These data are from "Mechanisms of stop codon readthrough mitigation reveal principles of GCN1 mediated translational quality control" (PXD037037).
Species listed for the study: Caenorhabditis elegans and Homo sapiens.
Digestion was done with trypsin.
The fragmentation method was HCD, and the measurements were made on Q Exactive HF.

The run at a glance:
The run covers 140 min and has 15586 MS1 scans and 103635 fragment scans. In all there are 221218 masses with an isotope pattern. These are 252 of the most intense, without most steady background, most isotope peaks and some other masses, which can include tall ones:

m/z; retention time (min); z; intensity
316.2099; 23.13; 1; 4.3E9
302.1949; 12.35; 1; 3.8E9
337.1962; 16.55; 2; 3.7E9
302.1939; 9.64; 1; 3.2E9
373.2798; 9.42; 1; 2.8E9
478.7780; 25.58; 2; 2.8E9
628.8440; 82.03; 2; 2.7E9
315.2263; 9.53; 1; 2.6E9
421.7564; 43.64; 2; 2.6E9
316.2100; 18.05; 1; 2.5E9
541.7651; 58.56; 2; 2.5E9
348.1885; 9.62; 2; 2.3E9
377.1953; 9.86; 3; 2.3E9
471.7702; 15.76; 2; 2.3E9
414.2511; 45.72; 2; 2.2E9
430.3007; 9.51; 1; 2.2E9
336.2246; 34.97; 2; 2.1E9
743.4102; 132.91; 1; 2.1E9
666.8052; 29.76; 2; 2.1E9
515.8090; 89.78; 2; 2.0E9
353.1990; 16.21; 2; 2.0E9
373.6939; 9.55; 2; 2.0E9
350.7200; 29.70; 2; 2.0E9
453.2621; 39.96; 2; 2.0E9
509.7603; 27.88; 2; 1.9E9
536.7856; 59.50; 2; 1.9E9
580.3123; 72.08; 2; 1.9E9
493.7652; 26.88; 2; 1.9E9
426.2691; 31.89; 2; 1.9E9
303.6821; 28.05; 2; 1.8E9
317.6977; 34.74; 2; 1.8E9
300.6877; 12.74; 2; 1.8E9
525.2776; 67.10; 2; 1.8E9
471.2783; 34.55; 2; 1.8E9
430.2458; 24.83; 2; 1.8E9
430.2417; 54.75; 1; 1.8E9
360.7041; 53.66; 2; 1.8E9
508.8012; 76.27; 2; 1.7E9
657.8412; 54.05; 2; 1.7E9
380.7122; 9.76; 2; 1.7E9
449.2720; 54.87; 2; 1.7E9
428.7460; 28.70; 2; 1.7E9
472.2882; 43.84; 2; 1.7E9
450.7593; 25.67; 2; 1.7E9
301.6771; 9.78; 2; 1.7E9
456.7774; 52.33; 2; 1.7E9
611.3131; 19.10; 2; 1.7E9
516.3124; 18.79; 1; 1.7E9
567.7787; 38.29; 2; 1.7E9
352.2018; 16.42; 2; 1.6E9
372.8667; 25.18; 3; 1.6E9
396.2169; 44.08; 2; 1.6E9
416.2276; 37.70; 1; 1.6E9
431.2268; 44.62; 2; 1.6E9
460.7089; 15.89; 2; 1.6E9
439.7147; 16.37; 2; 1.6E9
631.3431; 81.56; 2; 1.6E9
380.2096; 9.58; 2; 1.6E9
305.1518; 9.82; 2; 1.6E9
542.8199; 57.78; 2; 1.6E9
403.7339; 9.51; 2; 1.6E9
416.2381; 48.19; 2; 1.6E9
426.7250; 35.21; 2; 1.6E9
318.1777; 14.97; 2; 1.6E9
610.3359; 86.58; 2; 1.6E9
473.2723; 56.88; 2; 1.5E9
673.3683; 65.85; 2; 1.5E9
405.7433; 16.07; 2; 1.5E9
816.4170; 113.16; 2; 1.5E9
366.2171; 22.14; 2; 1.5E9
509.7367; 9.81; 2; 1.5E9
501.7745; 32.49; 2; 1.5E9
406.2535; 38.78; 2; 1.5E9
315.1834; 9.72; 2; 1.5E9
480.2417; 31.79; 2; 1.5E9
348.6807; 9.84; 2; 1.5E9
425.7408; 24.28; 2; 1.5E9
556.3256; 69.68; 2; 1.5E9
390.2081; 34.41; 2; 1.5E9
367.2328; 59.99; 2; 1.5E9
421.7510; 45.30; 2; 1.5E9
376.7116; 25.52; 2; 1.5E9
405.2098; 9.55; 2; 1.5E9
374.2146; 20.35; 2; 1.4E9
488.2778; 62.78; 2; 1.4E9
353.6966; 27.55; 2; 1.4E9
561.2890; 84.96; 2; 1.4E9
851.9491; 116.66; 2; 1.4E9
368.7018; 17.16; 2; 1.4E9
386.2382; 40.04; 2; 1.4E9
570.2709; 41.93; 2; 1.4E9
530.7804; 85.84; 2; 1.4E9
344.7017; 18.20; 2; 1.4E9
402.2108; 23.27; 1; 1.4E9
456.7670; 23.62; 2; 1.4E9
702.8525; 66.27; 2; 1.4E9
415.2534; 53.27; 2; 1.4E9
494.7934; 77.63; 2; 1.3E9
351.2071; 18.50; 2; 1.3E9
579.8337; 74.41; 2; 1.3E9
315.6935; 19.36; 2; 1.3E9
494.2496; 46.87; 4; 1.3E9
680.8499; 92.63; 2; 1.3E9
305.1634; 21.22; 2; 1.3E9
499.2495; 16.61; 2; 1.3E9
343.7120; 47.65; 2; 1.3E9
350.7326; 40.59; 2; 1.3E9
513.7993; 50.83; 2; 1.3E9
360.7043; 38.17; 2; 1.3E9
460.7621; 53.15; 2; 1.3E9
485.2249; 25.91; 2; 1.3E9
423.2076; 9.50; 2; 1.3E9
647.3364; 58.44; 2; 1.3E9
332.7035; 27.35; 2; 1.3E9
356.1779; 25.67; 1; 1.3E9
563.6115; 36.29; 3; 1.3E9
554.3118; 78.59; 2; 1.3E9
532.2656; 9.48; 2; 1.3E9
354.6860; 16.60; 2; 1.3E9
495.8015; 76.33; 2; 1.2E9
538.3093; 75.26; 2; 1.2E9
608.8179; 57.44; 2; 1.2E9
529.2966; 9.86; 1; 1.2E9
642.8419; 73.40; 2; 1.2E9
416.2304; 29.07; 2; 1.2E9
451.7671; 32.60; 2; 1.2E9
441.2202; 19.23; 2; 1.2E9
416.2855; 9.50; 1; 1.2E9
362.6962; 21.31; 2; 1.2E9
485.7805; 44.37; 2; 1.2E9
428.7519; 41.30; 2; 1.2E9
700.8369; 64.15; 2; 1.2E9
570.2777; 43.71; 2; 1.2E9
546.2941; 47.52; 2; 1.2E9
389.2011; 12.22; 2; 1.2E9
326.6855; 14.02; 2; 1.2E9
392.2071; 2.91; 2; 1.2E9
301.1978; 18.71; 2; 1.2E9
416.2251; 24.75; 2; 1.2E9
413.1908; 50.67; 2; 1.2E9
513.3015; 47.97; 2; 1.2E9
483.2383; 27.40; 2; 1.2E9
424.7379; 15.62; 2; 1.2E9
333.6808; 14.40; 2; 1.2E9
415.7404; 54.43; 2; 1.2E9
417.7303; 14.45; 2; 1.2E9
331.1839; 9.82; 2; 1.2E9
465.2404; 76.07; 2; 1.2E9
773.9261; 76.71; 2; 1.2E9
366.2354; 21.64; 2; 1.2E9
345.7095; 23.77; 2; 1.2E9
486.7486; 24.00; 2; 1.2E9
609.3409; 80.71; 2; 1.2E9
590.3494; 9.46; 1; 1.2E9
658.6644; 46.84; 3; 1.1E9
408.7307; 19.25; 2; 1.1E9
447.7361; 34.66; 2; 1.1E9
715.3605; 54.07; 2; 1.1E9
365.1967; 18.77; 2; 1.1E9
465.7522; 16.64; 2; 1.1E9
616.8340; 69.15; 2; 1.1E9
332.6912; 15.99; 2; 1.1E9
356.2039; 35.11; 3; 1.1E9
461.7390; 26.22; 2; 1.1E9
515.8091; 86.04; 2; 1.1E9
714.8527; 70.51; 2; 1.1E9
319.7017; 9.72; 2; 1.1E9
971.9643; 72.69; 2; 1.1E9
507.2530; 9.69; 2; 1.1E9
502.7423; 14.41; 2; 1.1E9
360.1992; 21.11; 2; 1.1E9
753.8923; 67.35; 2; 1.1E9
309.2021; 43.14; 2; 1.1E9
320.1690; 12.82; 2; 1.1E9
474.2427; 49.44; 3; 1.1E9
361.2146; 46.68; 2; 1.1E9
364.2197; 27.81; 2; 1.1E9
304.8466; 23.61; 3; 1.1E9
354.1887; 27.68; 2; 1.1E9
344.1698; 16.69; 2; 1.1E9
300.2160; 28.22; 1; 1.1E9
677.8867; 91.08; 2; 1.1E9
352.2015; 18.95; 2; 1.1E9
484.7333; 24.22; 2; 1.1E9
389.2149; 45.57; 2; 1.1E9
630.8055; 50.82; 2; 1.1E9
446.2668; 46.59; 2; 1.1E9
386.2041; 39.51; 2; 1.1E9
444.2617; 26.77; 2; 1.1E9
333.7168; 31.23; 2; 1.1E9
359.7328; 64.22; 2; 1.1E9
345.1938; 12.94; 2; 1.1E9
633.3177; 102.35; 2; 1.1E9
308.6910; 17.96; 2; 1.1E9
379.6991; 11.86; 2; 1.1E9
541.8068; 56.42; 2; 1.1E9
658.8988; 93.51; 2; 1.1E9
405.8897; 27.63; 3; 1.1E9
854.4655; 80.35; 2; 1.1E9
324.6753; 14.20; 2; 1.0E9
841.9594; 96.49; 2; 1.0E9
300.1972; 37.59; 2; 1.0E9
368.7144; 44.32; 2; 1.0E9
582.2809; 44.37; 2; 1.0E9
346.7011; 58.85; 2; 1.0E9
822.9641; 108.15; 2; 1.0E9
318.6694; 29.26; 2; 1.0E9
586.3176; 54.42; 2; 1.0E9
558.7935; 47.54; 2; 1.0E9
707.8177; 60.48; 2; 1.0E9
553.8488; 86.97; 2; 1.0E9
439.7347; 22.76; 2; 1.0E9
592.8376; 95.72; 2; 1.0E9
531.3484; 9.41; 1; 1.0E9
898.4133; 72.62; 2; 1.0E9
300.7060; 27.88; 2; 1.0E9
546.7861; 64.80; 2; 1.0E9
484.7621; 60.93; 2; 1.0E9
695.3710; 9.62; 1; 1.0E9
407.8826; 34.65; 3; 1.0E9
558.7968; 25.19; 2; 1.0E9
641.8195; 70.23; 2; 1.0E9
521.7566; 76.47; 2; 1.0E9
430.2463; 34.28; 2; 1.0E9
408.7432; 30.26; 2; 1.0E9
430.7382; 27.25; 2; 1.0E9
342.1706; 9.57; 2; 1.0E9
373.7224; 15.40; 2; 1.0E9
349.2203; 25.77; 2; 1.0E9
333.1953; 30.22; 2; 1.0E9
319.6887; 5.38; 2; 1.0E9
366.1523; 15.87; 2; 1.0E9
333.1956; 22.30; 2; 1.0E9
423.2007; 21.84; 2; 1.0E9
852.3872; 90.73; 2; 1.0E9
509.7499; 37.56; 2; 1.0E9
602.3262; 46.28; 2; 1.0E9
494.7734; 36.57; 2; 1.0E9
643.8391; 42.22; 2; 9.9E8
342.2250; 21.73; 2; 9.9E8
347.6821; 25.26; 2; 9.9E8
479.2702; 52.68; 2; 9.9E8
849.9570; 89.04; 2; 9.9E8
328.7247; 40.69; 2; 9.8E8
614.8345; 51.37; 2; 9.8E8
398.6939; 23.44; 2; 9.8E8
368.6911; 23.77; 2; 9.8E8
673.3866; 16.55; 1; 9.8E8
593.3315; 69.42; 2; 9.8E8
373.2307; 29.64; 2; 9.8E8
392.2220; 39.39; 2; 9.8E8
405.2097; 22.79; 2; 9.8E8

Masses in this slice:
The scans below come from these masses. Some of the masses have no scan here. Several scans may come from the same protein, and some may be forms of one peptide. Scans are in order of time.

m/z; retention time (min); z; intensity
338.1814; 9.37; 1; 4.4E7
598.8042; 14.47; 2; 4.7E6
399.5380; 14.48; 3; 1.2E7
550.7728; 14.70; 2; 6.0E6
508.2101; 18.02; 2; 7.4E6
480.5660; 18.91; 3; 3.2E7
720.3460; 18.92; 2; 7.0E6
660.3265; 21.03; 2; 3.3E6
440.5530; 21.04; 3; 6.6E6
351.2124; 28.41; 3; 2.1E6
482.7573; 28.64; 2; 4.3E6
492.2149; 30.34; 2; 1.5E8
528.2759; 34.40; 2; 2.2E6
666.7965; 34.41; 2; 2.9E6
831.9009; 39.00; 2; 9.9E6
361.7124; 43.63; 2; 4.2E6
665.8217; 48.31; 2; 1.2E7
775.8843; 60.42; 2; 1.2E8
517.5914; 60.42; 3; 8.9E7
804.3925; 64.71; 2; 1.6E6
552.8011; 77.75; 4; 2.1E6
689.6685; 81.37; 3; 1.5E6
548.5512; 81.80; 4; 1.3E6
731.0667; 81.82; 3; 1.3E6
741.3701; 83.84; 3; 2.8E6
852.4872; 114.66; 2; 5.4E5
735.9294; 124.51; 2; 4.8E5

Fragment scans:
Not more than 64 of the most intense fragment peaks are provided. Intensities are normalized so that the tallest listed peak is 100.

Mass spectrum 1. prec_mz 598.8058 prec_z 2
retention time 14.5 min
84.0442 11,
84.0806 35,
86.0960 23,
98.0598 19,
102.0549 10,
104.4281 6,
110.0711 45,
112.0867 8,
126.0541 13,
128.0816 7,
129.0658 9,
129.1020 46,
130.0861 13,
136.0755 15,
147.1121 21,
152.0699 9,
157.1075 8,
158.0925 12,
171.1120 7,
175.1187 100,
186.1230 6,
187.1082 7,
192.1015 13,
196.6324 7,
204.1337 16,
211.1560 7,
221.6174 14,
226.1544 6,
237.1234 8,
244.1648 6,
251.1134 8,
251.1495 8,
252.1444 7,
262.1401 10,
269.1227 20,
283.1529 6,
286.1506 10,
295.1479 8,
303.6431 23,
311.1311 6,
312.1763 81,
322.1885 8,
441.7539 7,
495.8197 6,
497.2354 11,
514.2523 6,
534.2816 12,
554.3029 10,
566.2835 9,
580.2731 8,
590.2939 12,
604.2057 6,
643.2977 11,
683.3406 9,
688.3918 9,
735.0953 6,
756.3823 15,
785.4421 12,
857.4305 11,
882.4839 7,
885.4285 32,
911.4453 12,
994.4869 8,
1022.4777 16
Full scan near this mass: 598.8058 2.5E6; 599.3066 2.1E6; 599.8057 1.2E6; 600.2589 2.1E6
Peak identities:
- E-H2O immonium, 84.0442
- L/I immonium, 86.0960
- a1, 102.0549
- H immonium, 110.0711
- R-NH3 immonium, 112.0867
- y1-H2O, 157.1075
- y1-NH3, 158.0925
- y1, 175.1187
- b2-NH3, 269.1227
- b2, 286.1506
- y2-NH3, 295.1479
- y2, 312.1763
- b4-NH3, 497.2354
- b4, 514.2523
- y8++, 534.2816
- y4, 554.3029
- p-NH3++, 590.2939
- b5, 643.2977
- y5, 683.3406
- b6, 756.3823
- a7, 857.4305
- b7, 885.4285
- y7, 911.4453
- a8, 994.4869
- b8, 1022.4777
Candidate sequences: {"ERVEELEHR": 0.99}
Source protein: Golgin subfamily A member 2 (GOLGA2, Q08379, Homo sapiens)

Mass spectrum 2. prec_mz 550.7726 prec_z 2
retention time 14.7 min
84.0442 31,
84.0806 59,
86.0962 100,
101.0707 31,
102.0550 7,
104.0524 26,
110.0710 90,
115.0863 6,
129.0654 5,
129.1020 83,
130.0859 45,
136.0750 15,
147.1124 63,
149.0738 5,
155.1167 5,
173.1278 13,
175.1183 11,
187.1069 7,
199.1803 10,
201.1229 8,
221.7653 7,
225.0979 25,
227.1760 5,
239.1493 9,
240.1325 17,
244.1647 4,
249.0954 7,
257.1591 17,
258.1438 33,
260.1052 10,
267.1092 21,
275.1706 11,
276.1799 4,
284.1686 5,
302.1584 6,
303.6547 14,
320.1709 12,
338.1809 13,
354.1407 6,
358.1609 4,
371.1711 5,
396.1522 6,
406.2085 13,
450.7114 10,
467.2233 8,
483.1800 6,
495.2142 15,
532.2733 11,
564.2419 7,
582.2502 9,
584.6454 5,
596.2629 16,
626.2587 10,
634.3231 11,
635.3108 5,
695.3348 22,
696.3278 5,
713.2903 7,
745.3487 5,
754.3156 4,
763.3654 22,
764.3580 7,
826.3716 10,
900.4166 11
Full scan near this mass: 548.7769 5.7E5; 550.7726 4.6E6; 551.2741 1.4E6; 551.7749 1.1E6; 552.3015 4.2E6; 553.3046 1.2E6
Peak identities:
- E-H2O immonium, 84.0442
- K-NH3 immonium, 84.0806
- L/I immonium, 86.0962
- Q immonium, 101.0707
- E immonium, 102.0550
- M immonium, 104.0524
- H immonium, 110.0710
- y1-H2O, 129.1020
- y1-NH3, 130.0859
- y1, 147.1124
- a2, 173.1278
- b2, 201.1229
- int SH, 225.0979
- int HE-H2O, 249.0954
- y2-H2O, 257.1591
- y2-NH3, 258.1438
- int MQ, 260.1052
- int HE, 267.1092
- y2, 275.1706
- b3-H2O, 320.1709
- b3, 338.1809
- int SHE, 354.1407
- int EEV, 358.1609
- int HEE, 396.1522
- y3, 406.2085
- y7++, 450.7114
- b4, 467.2233
- int SHEE, 483.1800
- int HEEV, 495.2142
- b5, 596.2629
- y5, 634.3231
- b6, 695.3348
- y6-H2O, 745.3487
- y6, 763.3654
- b7, 826.3716
- y7, 900.4166
Candidate sequences: {"LSHEEVMQK": 0.99}
Source protein: Required for meiotic nuclear division protein 1 homolog (RMND1, Q9NWS8, Homo sapiens)

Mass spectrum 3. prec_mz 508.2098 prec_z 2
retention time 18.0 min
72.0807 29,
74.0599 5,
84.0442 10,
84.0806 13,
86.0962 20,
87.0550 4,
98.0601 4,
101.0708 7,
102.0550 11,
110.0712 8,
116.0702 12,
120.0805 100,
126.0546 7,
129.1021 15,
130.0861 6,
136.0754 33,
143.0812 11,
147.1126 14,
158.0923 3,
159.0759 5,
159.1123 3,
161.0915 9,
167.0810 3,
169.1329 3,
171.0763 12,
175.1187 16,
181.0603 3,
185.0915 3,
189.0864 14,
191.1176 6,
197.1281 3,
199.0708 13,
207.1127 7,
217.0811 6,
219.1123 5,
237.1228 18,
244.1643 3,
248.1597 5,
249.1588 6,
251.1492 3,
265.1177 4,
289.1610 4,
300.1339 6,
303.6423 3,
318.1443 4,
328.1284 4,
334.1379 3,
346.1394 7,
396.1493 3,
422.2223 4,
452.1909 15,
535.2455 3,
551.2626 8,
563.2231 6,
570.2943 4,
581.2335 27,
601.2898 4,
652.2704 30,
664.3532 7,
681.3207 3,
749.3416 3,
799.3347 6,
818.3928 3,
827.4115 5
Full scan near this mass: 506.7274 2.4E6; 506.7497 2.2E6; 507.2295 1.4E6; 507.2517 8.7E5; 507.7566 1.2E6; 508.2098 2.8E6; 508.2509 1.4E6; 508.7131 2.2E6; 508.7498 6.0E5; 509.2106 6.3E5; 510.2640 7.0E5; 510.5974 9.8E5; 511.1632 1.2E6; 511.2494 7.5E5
Peak identities:
- E-H2O immonium, 84.0442
- N immonium, 87.0550
- a1, 102.0550
- F immonium, 120.0805
- y1-NH3, 158.0923
- y1, 175.1187
- a2, 189.0864
- int FA-CO, 191.1176
- b2-H2O, 199.0708
- b2, 217.0811
- int FA, 219.1123
- y2, 289.1610
- b3-H2O, 346.1394
- y3, 452.1909
- y4-H2O, 563.2231
- y4, 581.2335
- y5, 652.2704
- y6, 799.3347
Candidate sequences: {"ESFAEM(diox)NR": 0.90}
Source protein: Cytochrome c oxidase subunit 4 isoform 1, mitochondrial (COX4I1, P13073, Homo sapiens)

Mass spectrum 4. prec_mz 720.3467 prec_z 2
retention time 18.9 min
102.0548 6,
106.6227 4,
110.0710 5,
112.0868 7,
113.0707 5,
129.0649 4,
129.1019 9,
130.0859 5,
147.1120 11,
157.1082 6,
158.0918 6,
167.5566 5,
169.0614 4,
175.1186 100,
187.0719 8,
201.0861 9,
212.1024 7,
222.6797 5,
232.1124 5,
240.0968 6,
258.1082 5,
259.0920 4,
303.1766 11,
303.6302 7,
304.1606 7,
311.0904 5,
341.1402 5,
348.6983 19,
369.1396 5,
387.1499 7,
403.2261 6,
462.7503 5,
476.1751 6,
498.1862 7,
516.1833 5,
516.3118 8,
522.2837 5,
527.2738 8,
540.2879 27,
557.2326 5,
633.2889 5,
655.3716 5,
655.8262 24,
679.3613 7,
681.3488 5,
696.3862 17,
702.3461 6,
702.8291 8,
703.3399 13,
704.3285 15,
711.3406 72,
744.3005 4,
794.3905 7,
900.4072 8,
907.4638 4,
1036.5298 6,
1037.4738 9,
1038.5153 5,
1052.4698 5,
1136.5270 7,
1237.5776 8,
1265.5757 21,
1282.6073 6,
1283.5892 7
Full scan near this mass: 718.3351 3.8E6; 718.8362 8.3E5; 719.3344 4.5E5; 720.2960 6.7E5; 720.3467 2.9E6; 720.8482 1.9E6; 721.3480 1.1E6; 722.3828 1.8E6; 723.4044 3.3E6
Peak identities:
- a1, 102.0548
- H immonium, 110.0710
- R-NH3 immonium, 112.0868
- int GA, 129.0649
- y1-H2O, 157.1082
- y1-NH3, 158.0918
- b2-H2O, 169.0614
- y1, 175.1186
- b2, 187.0719
- int AE, 201.0861
- b3-H2O, 240.0968
- b3, 258.1082
- int EE, 259.0920
- y2, 304.1606
- b4-H2O, 369.1396
- b4, 387.1499
- y3, 403.2261
- y7++, 462.7503
- b5-H2O, 498.1862
- b5, 516.1833
- y4-H2O, 522.2837
- y8++, 527.2738
- y4, 540.2879
- b11++, 633.2889
- y11++, 655.8262
- y5-NH3, 679.3613
- y5, 696.3862
- p-H2O++, 711.3406
- b7, 744.3005
- y6-NH3, 794.3905
- b8, 900.4072
- y7-NH3, 907.4638
- y8-NH3, 1036.5298
- b9, 1037.4738
- b10, 1136.5270
- a11, 1237.5776
- b11, 1265.5757
Candidate sequences: {"EGAEEIDRHVER": 0.99}
Source protein: Pre-mRNA-splicing factor 38B (PRPF38B, Q5VTL8, Homo sapiens)

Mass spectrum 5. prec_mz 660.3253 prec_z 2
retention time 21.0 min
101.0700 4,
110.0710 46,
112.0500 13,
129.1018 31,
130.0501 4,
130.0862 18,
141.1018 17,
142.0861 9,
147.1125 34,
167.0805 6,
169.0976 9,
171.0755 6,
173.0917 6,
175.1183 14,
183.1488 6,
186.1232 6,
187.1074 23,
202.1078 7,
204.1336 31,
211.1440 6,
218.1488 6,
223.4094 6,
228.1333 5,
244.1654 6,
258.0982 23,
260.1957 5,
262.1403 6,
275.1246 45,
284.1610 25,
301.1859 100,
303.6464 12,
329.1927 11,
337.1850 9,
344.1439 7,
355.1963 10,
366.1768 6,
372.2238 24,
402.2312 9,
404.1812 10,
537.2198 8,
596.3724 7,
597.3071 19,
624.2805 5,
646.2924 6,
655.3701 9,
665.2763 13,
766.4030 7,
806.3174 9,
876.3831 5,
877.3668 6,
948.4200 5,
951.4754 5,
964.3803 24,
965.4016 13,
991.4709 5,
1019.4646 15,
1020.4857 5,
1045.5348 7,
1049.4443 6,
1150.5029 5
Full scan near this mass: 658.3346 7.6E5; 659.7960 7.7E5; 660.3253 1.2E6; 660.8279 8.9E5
Peak identities:
- Q immonium, 101.0700
- H immonium, 110.0710
- y1-H2O, 129.1018
- y1-NH3, 130.0862
- int AP-CO, 141.1018
- y1, 147.1125
- int AP, 169.0976
- y2-H2O, 186.1232
- y2-NH3, 187.1074
- y2, 204.1336
- b2, 275.1246
- y3-NH3, 284.1610
- y3, 301.1859
- y4-NH3, 355.1963
- y4, 372.2238
- b3-H2O, 404.1812
- b4, 537.2198
- y7, 655.3701
- b5, 665.2763
- y8-NH3, 766.4030
- b8, 948.4200
- a9, 991.4709
- b9, 1019.4646
- y10, 1045.5348
Candidate sequences: {"HHFDQPSVAPGK": 0.99}
Source protein: Cilia- and flagella-associated protein 97 (CFAP97, Q9P2B7, Homo sapiens)

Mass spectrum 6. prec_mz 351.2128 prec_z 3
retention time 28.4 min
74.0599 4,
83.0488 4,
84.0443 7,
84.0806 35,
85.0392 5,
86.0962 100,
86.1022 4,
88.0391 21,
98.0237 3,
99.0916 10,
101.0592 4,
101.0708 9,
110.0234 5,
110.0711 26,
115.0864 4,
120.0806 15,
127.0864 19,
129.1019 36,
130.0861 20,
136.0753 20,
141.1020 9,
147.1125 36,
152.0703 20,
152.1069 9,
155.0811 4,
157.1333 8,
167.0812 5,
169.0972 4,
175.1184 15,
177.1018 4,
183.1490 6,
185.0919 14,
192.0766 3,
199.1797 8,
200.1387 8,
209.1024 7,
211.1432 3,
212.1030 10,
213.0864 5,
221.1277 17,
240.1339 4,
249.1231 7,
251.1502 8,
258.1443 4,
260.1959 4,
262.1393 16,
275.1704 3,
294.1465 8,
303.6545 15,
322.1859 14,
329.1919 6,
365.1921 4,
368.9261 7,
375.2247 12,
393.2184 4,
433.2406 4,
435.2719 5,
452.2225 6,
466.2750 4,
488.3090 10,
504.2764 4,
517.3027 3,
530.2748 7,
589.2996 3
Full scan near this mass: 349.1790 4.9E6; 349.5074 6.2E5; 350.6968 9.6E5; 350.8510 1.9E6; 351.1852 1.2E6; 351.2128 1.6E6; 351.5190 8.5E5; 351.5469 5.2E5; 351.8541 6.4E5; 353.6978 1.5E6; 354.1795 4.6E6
Peak identities:
- y1++, 74.0599
- Q-NH3 immonium, 84.0443
- K-NH3 immonium, 84.0806
- L/I immonium, 86.0962
- Q immonium, 101.0708
- H immonium, 110.0711
- y1-H2O, 129.1019
- y1-NH3, 130.0861
- y1, 147.1125
- a2, 157.1333
- y2-NH3, 258.1443
- y2, 275.1704
- b3, 322.1859
- y4, 433.2406
- b4, 435.2719
- y5, 504.2764
Candidate sequences: {"LAHLLASAQK": 0.99}
Source protein: Golgin subfamily A member 2 (GOLGA2, Q08379, Homo sapiens)

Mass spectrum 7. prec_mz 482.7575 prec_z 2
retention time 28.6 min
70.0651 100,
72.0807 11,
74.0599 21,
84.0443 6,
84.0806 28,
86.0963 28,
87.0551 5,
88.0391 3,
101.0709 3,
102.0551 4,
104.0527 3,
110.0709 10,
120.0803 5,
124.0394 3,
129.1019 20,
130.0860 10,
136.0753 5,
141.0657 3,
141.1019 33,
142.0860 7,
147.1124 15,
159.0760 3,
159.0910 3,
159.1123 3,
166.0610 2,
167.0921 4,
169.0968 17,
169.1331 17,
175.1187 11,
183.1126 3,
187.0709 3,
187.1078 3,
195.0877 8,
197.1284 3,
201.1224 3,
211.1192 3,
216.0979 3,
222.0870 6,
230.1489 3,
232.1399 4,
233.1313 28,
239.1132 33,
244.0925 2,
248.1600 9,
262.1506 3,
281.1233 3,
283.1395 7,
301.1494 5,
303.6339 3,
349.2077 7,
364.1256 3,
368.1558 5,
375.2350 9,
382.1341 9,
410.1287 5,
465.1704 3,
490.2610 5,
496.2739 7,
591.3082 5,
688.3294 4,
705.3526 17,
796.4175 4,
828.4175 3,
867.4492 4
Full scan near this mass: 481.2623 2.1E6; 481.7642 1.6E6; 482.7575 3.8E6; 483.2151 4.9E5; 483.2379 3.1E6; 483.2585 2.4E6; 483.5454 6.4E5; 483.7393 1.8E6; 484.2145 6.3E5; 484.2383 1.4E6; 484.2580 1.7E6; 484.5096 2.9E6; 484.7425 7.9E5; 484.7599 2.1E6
Peak identities:
- P immonium, 70.0651
- V immonium, 72.0807
- T immonium, 74.0599
- K-NH3 immonium, 84.0806
- N immonium, 87.0551
- F immonium, 120.0803
- y1-H2O, 129.1019
- y1-NH3, 130.0860
- a2, 141.1019
- y1, 147.1124
- b2, 169.0968
- y2-H2O, 230.1489
- y2, 248.1600
- b3, 283.1395
- int NSV, 301.1494
- y3, 349.2077
- y4, 496.2739
- y7, 796.4175
- y8, 867.4492
Candidate sequences: {"PANSVFTTK": 0.90}
Probable second peptide in the scan: M(ox)INTDLSR (2+, m/z 483.24): y1 175.1187, y2 262.1506, y3 375.2350, y4 490.2610, y5 591.3082, y6 705.3526

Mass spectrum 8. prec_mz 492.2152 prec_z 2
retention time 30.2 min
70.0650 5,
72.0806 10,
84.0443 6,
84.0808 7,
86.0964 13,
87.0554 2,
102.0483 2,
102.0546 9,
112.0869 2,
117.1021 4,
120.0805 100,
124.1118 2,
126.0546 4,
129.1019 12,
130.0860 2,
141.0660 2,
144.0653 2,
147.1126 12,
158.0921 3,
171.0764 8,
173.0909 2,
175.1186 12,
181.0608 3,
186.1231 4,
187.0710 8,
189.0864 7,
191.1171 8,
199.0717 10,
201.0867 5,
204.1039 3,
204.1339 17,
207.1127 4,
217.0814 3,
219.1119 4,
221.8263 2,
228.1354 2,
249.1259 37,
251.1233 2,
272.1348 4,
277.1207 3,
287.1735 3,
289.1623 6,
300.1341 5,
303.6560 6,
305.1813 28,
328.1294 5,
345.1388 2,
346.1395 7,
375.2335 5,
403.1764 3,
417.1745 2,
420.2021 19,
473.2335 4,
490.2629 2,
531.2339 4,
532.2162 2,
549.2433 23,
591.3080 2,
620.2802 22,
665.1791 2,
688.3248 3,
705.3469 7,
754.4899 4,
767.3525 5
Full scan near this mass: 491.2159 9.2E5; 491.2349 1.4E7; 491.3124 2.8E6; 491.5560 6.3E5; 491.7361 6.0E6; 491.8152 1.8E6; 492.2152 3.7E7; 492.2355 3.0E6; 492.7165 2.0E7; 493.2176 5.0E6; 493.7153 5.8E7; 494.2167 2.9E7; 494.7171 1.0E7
Compared with scan 3, the neutral mass is about 31.99 Da lighter. Recurring here: scan 3's b2, y1 and y2. Moved by the same mass: that scan's y3 to 420.2021, y4 to 549.2433, y5 to 620.2802, y6 to 767.3525.
Peak identities:
- E-H2O immonium, 84.0443
- N immonium, 87.0554
- a1, 102.0546
- R-NH3 immonium, 112.0869
- F immonium, 120.0805
- y1-NH3, 158.0921
- int AE-CO, 173.0909
- y1, 175.1186
- a2, 189.0864
- int FA-CO, 191.1171
- b2-H2O, 199.0717
- int AE, 201.0867
- b2, 217.0814
- int FA, 219.1119
- y2-NH3, 272.1348
- y2, 289.1623
- b3-H2O, 346.1395
- y3-NH3, 403.1764
- b4-H2O, 417.1745
- y3, 420.2021
- y4-H2O, 531.2339
- y4-NH3, 532.2162
- y4, 549.2433
- y5, 620.2802
- y6, 767.3525
Candidate sequences: {"ESFAEMNR": 0.99}
Source protein: Cytochrome c oxidase subunit 4 isoform 1, mitochondrial (COX4I1, P13073, Homo sapiens)

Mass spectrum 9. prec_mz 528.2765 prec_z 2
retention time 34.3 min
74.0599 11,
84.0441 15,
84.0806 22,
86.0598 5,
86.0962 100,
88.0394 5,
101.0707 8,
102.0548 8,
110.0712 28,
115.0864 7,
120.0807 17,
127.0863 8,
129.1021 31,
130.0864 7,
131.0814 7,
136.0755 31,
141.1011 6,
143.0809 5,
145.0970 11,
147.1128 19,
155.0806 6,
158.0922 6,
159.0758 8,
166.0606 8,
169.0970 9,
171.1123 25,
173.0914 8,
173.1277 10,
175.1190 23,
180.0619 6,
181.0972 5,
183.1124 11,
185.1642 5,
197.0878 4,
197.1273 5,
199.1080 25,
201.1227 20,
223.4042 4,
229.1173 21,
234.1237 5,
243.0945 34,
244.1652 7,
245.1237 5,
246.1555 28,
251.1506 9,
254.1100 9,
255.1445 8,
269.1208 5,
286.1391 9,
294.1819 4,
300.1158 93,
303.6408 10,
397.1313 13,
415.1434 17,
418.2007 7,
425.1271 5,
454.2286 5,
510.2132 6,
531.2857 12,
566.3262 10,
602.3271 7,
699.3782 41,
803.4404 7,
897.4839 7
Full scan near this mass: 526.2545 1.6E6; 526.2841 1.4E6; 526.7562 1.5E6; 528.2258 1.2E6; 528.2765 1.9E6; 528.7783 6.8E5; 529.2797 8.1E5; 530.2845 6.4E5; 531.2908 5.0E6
Peak identities:
- T immonium, 74.0599
- L/I immonium, 86.0962
- D immonium, 88.0394
- a2, 131.0814
- y1-NH3, 158.0922
- b2, 159.0758
- y1, 175.1190
- y2, 246.1555
- int LGD, 286.1391
- y4, 418.2007
- b5, 454.2286
- y5, 531.2857
- y6, 602.3271
- y7, 699.3782
- y9, 897.4839
Candidate sequences: {"GTPTPALGDAR": 0.99}
Source protein: Ras-associating and dilute domain-containing protein (RADIL, Q96JH8, Homo sapiens)

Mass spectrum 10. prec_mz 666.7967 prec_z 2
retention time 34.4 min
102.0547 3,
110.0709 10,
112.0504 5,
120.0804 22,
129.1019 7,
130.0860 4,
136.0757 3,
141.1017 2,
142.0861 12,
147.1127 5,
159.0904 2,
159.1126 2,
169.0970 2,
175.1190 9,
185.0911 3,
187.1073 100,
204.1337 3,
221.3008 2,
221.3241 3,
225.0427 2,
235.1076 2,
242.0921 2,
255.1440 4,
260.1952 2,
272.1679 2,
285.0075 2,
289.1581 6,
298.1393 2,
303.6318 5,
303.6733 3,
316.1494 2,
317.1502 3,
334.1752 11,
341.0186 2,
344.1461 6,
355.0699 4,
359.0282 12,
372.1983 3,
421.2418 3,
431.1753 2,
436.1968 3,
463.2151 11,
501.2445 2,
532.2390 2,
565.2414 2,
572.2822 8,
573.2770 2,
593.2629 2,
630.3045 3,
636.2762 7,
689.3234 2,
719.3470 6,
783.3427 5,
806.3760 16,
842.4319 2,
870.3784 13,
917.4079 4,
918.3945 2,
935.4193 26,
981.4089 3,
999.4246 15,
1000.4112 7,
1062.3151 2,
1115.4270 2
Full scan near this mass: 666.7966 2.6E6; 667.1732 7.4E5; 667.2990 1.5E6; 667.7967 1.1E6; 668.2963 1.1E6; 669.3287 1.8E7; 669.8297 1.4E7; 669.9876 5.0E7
Peak identities:
- E immonium, 102.0547
- F immonium, 120.0804
- y1, 175.1190
- y2, 289.1581
- b2-NH3, 317.1502
- b2, 334.1752
- y3-CH4SO, 372.1983
- y3, 436.1968
- b3, 463.2151
- y4-CH4SO, 501.2445
- b4-H2O, 532.2390
- y4, 565.2414
- y5-CH4SO, 572.2822
- y9++, 593.2629
- y5, 636.2762
- y6-CH4SO, 719.3470
- y6, 783.3427
- y7-CH4SO, 806.3760
- y7, 870.3784
- y8-CH4SO, 935.4193
- y8-H2O, 981.4089
- y8, 999.4246
Candidate sequences: {"FK(cm)ESFAEM(ox)NR": 0.75}
Source protein: Cytochrome c oxidase subunit 4 isoform 1, mitochondrial (COX4I1, P13073, Homo sapiens), if the peptide is right

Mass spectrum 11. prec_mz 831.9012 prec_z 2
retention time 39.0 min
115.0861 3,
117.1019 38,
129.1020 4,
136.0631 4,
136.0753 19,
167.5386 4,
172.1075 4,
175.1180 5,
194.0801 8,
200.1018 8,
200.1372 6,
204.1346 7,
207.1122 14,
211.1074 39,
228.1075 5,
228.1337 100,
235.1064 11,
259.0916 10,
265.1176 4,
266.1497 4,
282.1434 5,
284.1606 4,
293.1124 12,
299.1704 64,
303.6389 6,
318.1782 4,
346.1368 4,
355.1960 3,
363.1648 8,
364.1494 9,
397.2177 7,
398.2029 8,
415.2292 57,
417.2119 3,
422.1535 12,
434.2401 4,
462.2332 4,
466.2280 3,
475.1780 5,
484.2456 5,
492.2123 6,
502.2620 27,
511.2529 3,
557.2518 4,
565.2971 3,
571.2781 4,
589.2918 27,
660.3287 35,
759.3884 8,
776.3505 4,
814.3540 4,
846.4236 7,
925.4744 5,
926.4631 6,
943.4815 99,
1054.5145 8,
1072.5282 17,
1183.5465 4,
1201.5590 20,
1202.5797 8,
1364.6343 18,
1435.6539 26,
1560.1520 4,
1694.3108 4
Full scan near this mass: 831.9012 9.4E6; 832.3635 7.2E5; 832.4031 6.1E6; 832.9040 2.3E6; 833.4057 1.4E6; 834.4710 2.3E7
Peak identities:
- y1-H2O, 129.1020
- Y immonium, 136.0753
- int QA-CO, 172.1075
- int QA, 200.1018
- a2, 200.1372
- y2, 204.1346
- int AY-CO, 207.1122
- b2-NH3, 211.1074
- b2, 228.1337
- int AY, 235.1064
- int EE, 259.0916
- int YE-CO, 265.1176
- int PSV-H2O, 266.1497
- b3-NH3, 282.1434
- int PSV, 284.1606
- int YE, 293.1124
- b3, 299.1704
- y3, 318.1782
- int AYE-H2O, 346.1368
- int PSVA, 355.1960
- int QAY, 363.1648
- int AYE, 364.1494
- y4-H2O, 397.2177
- y4-NH3, 398.2029
- y4, 415.2292
- int YEE, 422.1535
- a4, 434.2401
- b4, 462.2332
- y5-H2O, 484.2456
- y5, 502.2620
- y6-H2O, 571.2781
- y6, 589.2918
- y7, 660.3287
- y8, 759.3884
- y9, 846.4236
- y10-H2O, 925.4744
- y10-NH3, 926.4631
- y10, 943.4815
- y11-H2O, 1054.5145
- y11, 1072.5282
- y12-H2O, 1183.5465
- y12, 1201.5590
- y13, 1364.6343
- y14, 1435.6539
Candidate sequences: {"VQAYEEPSVASSPNGK": 0.99}
Source protein: Ribonucleases P/MRP protein subunit POP1 (POP1, Q99575, Homo sapiens)

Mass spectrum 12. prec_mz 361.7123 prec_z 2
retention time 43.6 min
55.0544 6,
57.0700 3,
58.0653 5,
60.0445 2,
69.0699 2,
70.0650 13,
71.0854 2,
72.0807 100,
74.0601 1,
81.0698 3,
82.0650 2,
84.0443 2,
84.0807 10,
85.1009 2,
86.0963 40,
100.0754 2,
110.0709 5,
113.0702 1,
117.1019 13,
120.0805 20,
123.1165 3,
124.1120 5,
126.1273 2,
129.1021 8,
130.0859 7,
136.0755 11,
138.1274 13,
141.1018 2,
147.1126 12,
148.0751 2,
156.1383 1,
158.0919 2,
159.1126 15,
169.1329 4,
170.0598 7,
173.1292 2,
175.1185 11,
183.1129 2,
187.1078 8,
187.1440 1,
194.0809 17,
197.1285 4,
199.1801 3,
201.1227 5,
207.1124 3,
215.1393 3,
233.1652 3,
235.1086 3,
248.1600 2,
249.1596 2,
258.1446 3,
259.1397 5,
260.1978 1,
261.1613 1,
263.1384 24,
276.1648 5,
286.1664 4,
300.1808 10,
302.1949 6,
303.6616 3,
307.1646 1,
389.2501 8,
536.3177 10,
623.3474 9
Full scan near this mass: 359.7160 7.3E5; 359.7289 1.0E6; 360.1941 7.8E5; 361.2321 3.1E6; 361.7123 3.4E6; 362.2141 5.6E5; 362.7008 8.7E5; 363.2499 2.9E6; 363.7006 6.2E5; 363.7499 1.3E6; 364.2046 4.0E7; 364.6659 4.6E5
Peak identities: nothing assigned
Candidate sequences: none found

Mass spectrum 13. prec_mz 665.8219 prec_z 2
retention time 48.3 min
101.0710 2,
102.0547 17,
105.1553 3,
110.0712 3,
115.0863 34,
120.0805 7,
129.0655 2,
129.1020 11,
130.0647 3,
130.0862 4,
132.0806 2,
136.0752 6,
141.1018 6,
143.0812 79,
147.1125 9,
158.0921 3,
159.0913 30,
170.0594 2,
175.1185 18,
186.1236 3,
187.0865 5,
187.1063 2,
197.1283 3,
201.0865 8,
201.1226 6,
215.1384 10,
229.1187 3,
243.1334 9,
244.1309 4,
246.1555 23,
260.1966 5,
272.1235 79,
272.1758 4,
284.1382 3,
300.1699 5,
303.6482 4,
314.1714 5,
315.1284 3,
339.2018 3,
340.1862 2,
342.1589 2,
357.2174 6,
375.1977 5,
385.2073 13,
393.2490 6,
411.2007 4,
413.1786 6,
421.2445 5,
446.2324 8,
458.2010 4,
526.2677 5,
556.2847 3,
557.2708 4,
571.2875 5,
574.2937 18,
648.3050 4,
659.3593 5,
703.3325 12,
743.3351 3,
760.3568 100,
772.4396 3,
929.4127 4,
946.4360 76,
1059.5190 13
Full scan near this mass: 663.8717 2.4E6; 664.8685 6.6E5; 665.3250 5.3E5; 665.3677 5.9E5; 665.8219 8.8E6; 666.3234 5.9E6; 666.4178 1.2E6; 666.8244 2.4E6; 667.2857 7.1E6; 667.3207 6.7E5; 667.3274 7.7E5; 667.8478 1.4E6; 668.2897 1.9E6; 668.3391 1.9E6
Peak identities:
- Q immonium, 101.0710
- E immonium, 102.0547
- a2, 115.0863
- b2, 143.0812
- y1-NH3, 158.0921
- W immonium, 159.0913
- y1, 175.1185
- int AE, 201.0865
- int EL-CO, 215.1384
- int EL, 243.1334
- a3, 244.1309
- y2, 246.1555
- b3, 272.1235
- int LW-CO, 272.1758
- int LW, 300.1699
- int AEL, 314.1714
- int GEQ, 315.1284
- y3, 375.1977
- b4, 385.2073
- y4, 446.2324
- y5-H2O, 556.2847
- y5-NH3, 557.2708
- b5, 571.2875
- y5, 574.2937
- y6, 703.3325
- y7-NH3, 743.3351
- y7, 760.3568
- y8-NH3, 929.4127
- y8, 946.4360
- y9, 1059.5190
Candidate sequences: {"AAELWGEQAEAR": 0.99}
Source protein: Golgin subfamily A member 2 (GOLGA2, Q08379, Homo sapiens)

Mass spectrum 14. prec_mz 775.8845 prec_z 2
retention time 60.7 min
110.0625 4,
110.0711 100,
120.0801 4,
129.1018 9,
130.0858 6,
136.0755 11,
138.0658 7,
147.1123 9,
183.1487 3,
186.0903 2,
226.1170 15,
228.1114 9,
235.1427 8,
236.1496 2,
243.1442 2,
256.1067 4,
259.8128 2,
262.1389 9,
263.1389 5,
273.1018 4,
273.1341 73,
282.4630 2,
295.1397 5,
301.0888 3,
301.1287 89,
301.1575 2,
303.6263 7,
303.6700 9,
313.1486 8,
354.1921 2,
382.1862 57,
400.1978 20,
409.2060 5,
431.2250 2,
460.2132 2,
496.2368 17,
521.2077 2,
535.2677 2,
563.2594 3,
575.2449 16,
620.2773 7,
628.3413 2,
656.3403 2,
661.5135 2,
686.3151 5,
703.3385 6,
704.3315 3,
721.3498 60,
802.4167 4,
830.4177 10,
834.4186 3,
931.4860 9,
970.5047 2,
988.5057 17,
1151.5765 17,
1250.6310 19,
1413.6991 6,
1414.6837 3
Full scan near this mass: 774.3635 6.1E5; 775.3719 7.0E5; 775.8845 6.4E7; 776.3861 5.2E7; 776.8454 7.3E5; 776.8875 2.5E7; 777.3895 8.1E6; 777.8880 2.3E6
Peak identities:
- H immonium, 110.0711
- F immonium, 120.0801
- y1-H2O, 129.1018
- y1-NH3, 130.0858
- Y immonium, 136.0755
- y1, 147.1123
- int PQ, 226.1170
- int YV-CO, 235.1427
- y2, 262.1389
- int YV, 263.1389
- a2, 273.1341
- int PQS-H2O, 295.1397
- b2, 301.1287
- int PQS, 313.1486
- b3-H2O, 382.1862
- b3, 400.1978
- y3, 409.2060
- int YGPL, 431.2250
- y4, 496.2368
- a4, 535.2677
- b4, 563.2594
- int PQSFD, 575.2449
- b5, 620.2773
- y6-H2O, 703.3385
- y6, 721.3498
- a7, 802.4167
- b7, 830.4177
- y8, 931.4860
- y9-H2O, 970.5047
- y9, 988.5057
- y10, 1151.5765
- y11, 1250.6310
- y12, 1413.6991
Candidate sequences: {"HYVYGPLPQSFDK": 0.99}
Source protein: Cytochrome c oxidase subunit 4 isoform 1, mitochondrial (COX4I1, P13073, Homo sapiens)

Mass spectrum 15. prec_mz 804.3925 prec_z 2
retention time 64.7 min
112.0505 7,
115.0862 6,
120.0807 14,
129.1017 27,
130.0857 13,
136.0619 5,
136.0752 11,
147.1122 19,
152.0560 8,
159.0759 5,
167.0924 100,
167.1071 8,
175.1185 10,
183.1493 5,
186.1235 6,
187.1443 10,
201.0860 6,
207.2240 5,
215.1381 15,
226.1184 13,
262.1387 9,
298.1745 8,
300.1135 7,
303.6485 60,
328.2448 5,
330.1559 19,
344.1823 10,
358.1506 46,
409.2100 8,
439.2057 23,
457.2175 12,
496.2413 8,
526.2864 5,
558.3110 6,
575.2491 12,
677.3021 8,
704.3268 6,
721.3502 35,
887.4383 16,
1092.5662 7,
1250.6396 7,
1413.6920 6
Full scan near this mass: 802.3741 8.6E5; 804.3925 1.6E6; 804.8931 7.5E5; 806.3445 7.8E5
Relative to scan 14, this peptide measures about 57.02 Da heavier. The peaks in common include scan 14's y1, y2, y3, y4, y6, y11 and y12. Shifted by that mass: scan 14's b2 to 358.1506, b3 to 457.2175, b5 to 677.3021, b7 to 887.4383.
Peak identities:
- F immonium, 120.0807
- y1-H2O, 129.1017
- y1-NH3, 130.0857
- Y immonium, 136.0752
- y1, 147.1122
- a1, 167.0924
- int PQ, 226.1184
- y2, 262.1387
- a2, 330.1559
- b2, 358.1506
- y3, 409.2100
- b3-H2O, 439.2057
- b3, 457.2175
- y4, 496.2413
- b5, 677.3021
- y6-NH3, 704.3268
- y6, 721.3502
- b7, 887.4383
- y11, 1250.6396
- y12, 1413.6920
Candidate sequences: {"H(cam)YVYGPLPQSFDK": 0.85, "(cam)-HYVYGPLPQSFDK": 0.05}
These differ only in where the modification sits.
Source protein: Cytochrome c oxidase subunit 4 isoform 1, mitochondrial (COX4I1, P13073, Homo sapiens)

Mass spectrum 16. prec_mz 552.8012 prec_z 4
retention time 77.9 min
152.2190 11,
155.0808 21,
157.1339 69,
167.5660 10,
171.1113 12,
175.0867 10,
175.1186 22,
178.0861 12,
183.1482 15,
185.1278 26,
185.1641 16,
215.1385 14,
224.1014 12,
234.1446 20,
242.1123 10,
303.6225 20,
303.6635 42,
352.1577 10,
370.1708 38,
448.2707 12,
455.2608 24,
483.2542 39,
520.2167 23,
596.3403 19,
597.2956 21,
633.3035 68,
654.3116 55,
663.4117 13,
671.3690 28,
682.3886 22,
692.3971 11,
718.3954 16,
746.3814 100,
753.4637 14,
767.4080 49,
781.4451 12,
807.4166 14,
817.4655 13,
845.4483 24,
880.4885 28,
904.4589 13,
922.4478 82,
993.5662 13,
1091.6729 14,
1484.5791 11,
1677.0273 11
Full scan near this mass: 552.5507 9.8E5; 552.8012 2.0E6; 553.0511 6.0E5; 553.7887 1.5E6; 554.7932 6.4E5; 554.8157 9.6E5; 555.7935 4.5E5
Peak identities:
- y2, 234.1446
- y4-NH3++, 242.1123
- int PGSQ, 370.1708
- int PGSQL, 483.2542
- b4, 520.2167
- int PGSQLI, 596.3403
- y5, 597.2956
- b5, 633.3035
- y6, 654.3116
- b6-CH4SO, 682.3886
- b6, 746.3814
- y7, 767.4080
- b7, 845.4483
- y8, 880.4885
- y9, 993.5662
Candidate sequences: {"M(ox)RSELLVPGSQLILGPHESK picked at isotope +1": 0.99}
Source protein: Ribonucleases P/MRP protein subunit POP1 (POP1, Q99575, Homo sapiens)

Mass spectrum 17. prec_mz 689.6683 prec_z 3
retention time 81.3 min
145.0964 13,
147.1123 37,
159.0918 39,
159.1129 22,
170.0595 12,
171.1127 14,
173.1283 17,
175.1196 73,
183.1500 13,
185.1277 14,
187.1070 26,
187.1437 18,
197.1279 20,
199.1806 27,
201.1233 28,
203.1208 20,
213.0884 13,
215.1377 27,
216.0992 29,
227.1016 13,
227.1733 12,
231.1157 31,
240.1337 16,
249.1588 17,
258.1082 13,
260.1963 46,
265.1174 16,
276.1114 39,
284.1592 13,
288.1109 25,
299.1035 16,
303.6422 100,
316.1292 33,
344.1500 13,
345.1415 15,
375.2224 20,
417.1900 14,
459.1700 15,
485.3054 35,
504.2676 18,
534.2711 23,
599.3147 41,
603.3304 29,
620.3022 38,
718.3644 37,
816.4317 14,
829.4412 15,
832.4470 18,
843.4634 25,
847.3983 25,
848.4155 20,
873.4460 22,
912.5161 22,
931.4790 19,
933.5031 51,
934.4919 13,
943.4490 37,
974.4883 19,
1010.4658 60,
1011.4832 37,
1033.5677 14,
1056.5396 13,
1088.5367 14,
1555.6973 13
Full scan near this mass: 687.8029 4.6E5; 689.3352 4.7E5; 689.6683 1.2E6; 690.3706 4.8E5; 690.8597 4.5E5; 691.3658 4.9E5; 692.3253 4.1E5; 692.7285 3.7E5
Peak identities:
- y1, 147.1123
- b2-NH3, 240.1337
- y2, 260.1963
- int SQE, 345.1415
- y3, 375.2224
- int DVED, 459.1700
- y4, 504.2676
- b5, 599.3147
- y5, 603.3304
- y6, 718.3644
- y7, 847.3983
- b8, 943.4490
- y8, 1010.4658
- b9, 1056.5396
Candidate sequences: {"KQENVSQEIYEDVEDLK picked at isotope +1": 0.99}
Source protein: Cilia- and flagella-associated protein 97 (CFAP97, Q9P2B7, Homo sapiens)

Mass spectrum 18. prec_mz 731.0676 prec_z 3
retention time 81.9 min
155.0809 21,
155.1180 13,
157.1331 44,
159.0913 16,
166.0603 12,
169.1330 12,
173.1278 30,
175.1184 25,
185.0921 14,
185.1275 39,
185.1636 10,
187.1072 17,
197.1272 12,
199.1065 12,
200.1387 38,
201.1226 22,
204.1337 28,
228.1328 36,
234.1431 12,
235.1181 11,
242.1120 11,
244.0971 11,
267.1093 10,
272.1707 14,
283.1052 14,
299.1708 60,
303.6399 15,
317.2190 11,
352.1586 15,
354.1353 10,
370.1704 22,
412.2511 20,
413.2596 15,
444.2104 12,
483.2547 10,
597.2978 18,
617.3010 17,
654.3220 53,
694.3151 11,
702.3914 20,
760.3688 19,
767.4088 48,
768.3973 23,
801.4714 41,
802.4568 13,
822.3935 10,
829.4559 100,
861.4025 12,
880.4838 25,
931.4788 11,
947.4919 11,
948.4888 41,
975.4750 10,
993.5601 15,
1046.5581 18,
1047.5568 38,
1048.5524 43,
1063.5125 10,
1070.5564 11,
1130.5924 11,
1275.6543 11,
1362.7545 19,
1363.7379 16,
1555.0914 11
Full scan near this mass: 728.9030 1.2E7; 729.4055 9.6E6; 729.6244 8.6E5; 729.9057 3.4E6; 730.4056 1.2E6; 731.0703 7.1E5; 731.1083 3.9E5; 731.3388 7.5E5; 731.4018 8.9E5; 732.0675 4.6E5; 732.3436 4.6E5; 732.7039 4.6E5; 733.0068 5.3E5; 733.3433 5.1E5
Peak identities:
- y2, 234.1431
- y4-NH3++, 242.1120
- b4-NH3++, 244.0971
- int PGSQ, 370.1704
- b9-H2O++, 483.2547
- y5, 597.2978
- b5, 617.3010
- y6, 654.3220
- y7, 767.4088
- b7, 829.4559
- y8, 880.4838
- y9, 993.5601
- b10, 1070.5564
- y13, 1362.7545
Candidate sequences: {"MRSELLVPGSQLILGPHESK": 0.90}
Source protein: Ribonucleases P/MRP protein subunit POP1 (POP1, Q99575, Homo sapiens)

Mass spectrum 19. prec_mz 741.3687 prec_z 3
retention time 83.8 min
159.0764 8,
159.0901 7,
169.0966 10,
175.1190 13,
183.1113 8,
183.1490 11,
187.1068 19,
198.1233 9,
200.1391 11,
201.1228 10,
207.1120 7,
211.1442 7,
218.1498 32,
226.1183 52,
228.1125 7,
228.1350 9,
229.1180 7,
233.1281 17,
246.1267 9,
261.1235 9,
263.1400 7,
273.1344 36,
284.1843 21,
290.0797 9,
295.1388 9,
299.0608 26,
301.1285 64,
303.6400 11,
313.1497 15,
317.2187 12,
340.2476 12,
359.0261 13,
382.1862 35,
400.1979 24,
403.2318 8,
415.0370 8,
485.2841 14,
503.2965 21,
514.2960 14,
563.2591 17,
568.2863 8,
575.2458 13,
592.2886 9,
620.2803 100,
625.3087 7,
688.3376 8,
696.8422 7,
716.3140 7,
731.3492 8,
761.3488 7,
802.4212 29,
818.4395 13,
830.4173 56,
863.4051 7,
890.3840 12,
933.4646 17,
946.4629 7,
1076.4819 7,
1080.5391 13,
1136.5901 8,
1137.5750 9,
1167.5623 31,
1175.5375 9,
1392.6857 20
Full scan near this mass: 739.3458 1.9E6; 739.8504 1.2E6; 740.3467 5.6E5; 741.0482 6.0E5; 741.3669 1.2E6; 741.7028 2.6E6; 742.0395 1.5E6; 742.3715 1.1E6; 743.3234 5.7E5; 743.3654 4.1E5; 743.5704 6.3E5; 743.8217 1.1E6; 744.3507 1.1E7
Relative to scan 14, the neutral mass is about 671.33 Da heavier. Shared peaks include scan 14's b2, b3, b4, b5 and b7. Shifted by that mass: that scan's y1 to 818.4395 (y6 here), y2 to 933.4646 (y7 here), y3 to 1080.5391 (y8 here), y4 to 1167.5623 (y9 here), y6 to 1392.6857 (y11 here).
Peak identities:
- W immonium, 159.0901
- int PL-CO, 183.1490
- int PQ-CO, 198.1233
- y2-H2O, 200.1391
- y2-NH3, 201.1228
- int PL, 211.1442
- y2, 218.1498
- int PQ, 226.1183
- int YV, 263.1400
- a2, 273.1344
- int PQS-H2O, 295.1388
- b2, 301.1285
- int PQS, 313.1497
- y3, 317.2187
- b3-H2O, 382.1862
- b3, 400.1979
- y4-H2O, 485.2841
- y4, 503.2965
- b4, 563.2591
- int PQSFD, 575.2458
- a5, 592.2886
- b5, 620.2803
- y11++, 696.8422
- int PQSFDK(cm), 761.3488
- a7, 802.4212
- y6, 818.4395
- b7, 830.4173
- y7, 933.4646
- y8, 1080.5391
- y9, 1167.5623
- y11, 1392.6857
Candidate sequences: {"HYVYGPLPQSFDK(cm)EWVAK": 0.75}
Source protein: Cytochrome c oxidase subunit 4 isoform 1, mitochondrial (COX4I1, P13073, Homo sapiens), if the peptide is right

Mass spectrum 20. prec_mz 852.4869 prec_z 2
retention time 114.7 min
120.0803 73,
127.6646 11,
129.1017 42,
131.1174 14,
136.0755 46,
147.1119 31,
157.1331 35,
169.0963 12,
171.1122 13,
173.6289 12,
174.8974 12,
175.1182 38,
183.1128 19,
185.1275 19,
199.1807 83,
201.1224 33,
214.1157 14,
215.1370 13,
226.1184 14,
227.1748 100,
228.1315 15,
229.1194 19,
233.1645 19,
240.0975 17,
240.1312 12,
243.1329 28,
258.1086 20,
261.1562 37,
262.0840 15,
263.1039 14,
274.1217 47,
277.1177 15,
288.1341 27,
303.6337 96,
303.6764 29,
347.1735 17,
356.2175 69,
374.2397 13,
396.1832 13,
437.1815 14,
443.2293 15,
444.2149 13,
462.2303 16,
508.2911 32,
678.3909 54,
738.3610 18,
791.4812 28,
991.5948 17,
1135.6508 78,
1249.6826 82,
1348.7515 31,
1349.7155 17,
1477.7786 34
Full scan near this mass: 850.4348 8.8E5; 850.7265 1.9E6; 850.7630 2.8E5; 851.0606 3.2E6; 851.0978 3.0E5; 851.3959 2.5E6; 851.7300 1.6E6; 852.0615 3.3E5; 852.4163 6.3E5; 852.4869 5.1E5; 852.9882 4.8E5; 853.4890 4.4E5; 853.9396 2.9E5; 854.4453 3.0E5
Peak identities:
- Y immonium, 136.0755
- int LG, 171.1122
- y1, 175.1182
- int SL-H2O, 183.1128
- a2, 199.1807
- int SL, 201.1224
- int LE-CO, 215.1370
- b2, 227.1748
- int GLG, 228.1315
- int EV, 229.1194
- int LE, 243.1329
- b3, 356.2175
- y4, 508.2911
- y6, 678.3909
- y7, 791.4812
- y9, 991.5948
- y11, 1135.6508
- y12, 1249.6826
- y13, 1348.7515
- y14, 1477.7786
Candidate sequences: {"ILEVNGSSLLGLGYLR": 0.99}
Source protein: Ras-associating and dilute domain-containing protein (RADIL, Q96JH8, Homo sapiens)

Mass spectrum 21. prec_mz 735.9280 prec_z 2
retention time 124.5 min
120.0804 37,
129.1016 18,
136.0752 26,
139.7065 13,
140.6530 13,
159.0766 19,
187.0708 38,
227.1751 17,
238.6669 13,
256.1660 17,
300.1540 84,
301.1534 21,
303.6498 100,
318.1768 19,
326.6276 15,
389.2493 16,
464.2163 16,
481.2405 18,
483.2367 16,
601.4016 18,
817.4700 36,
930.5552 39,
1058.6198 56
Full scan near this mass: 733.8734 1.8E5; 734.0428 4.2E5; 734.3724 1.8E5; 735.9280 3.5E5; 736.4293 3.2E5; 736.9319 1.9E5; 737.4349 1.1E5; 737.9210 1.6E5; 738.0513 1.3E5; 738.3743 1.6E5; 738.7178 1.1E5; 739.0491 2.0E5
Peak identities:
- a2, 159.0766
- b2, 187.0708
- int LI, 227.1751
- b3, 300.1540
- y3, 389.2493
- y5, 601.4016
- y7, 817.4700
- y8, 930.5552
- y9, 1058.6198
Candidate sequences: {"DALIQLSEIVLTR": 0.99}
Source protein: All trans-polyprenyl-diphosphate synthase PDSS1 (PDSS1, Q5T2R2, Homo sapiens)

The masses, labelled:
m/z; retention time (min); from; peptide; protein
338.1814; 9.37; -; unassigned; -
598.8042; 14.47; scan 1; ERVEELEHR; GOLGA2
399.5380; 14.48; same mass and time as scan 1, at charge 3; ERVEELEHR; GOLGA2
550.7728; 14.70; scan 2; LSHEEVMQK; RMND1
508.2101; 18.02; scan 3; ESFAEM(diox)NR; COX4I1
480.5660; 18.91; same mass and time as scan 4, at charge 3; EGAEEIDRHVER; PRPF38B
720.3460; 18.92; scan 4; EGAEEIDRHVER; PRPF38B
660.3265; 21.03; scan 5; HHFDQPSVAPGK; CFAP97
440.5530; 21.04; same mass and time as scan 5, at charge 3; HHFDQPSVAPGK; CFAP97
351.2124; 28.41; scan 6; LAHLLASAQK; GOLGA2
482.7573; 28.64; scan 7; PANSVFTTK; -
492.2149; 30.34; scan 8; ESFAEMNR; COX4I1
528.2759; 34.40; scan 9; GTPTPALGDAR; RADIL
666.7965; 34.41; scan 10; FK(cm)ESFAEM(ox)NR (uncertain); COX4I1, if the peptide is right
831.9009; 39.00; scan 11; VQAYEEPSVASSPNGK; POP1
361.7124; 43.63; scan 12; unassigned; -
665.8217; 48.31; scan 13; AAELWGEQAEAR; GOLGA2
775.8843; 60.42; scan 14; HYVYGPLPQSFDK; COX4I1
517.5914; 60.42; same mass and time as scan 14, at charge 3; HYVYGPLPQSFDK; COX4I1
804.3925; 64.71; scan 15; H(cam)YVYGPLPQSFDK (site uncertain); COX4I1
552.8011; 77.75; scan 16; M(ox)RSELLVPGSQLILGPHESK picked at isotope +1; POP1
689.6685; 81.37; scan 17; KQENVSQEIYEDVEDLK picked at isotope +1; CFAP97
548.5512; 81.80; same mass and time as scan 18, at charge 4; MRSELLVPGSQLILGPHESK; POP1
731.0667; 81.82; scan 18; MRSELLVPGSQLILGPHESK; POP1
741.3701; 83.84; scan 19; HYVYGPLPQSFDK(cm)EWVAK (uncertain); COX4I1, if the peptide is right
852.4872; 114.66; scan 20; ILEVNGSSLLGLGYLR; RADIL
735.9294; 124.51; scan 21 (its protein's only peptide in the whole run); DALIQLSEIVLTR; PDSS1 (rests on one peptide)

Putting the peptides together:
- Scans 1, 6 and 13: 3 peptides of Golgin subfamily A member 2 (GOLGA2, Q08379, Homo sapiens). These scans cover residues 510-521, 768-777 and 824-832 of its 1002 residues.
- Scans 3, 8, 14 and 15: 2 peptides of Cytochrome c oxidase subunit 4 isoform 1, mitochondrial (COX4I1, P13073, Homo sapiens). These scans cover residues 88-95 and 123-135 of its 169 residues. Scans 10 and 19 may belong here too.
- Scans 5 and 17: 2 peptides of Cilia- and flagella-associated protein 97 (CFAP97, Q9P2B7, Homo sapiens). These scans cover residues 283-299 and 364-375 of its 532 residues.
- Scans 9 and 20: 2 peptides of Ras-associating and dilute domain-containing protein (RADIL, Q96JH8, Homo sapiens). These scans cover residues 194-204 and 1026-1041 of its 1075 residues.
- Scans 11, 16 and 18: 2 peptides of Ribonucleases P/MRP protein subunit POP1 (POP1, Q99575, Homo sapiens). These scans cover residues 575-594 and 719-734 of its 1024 residues.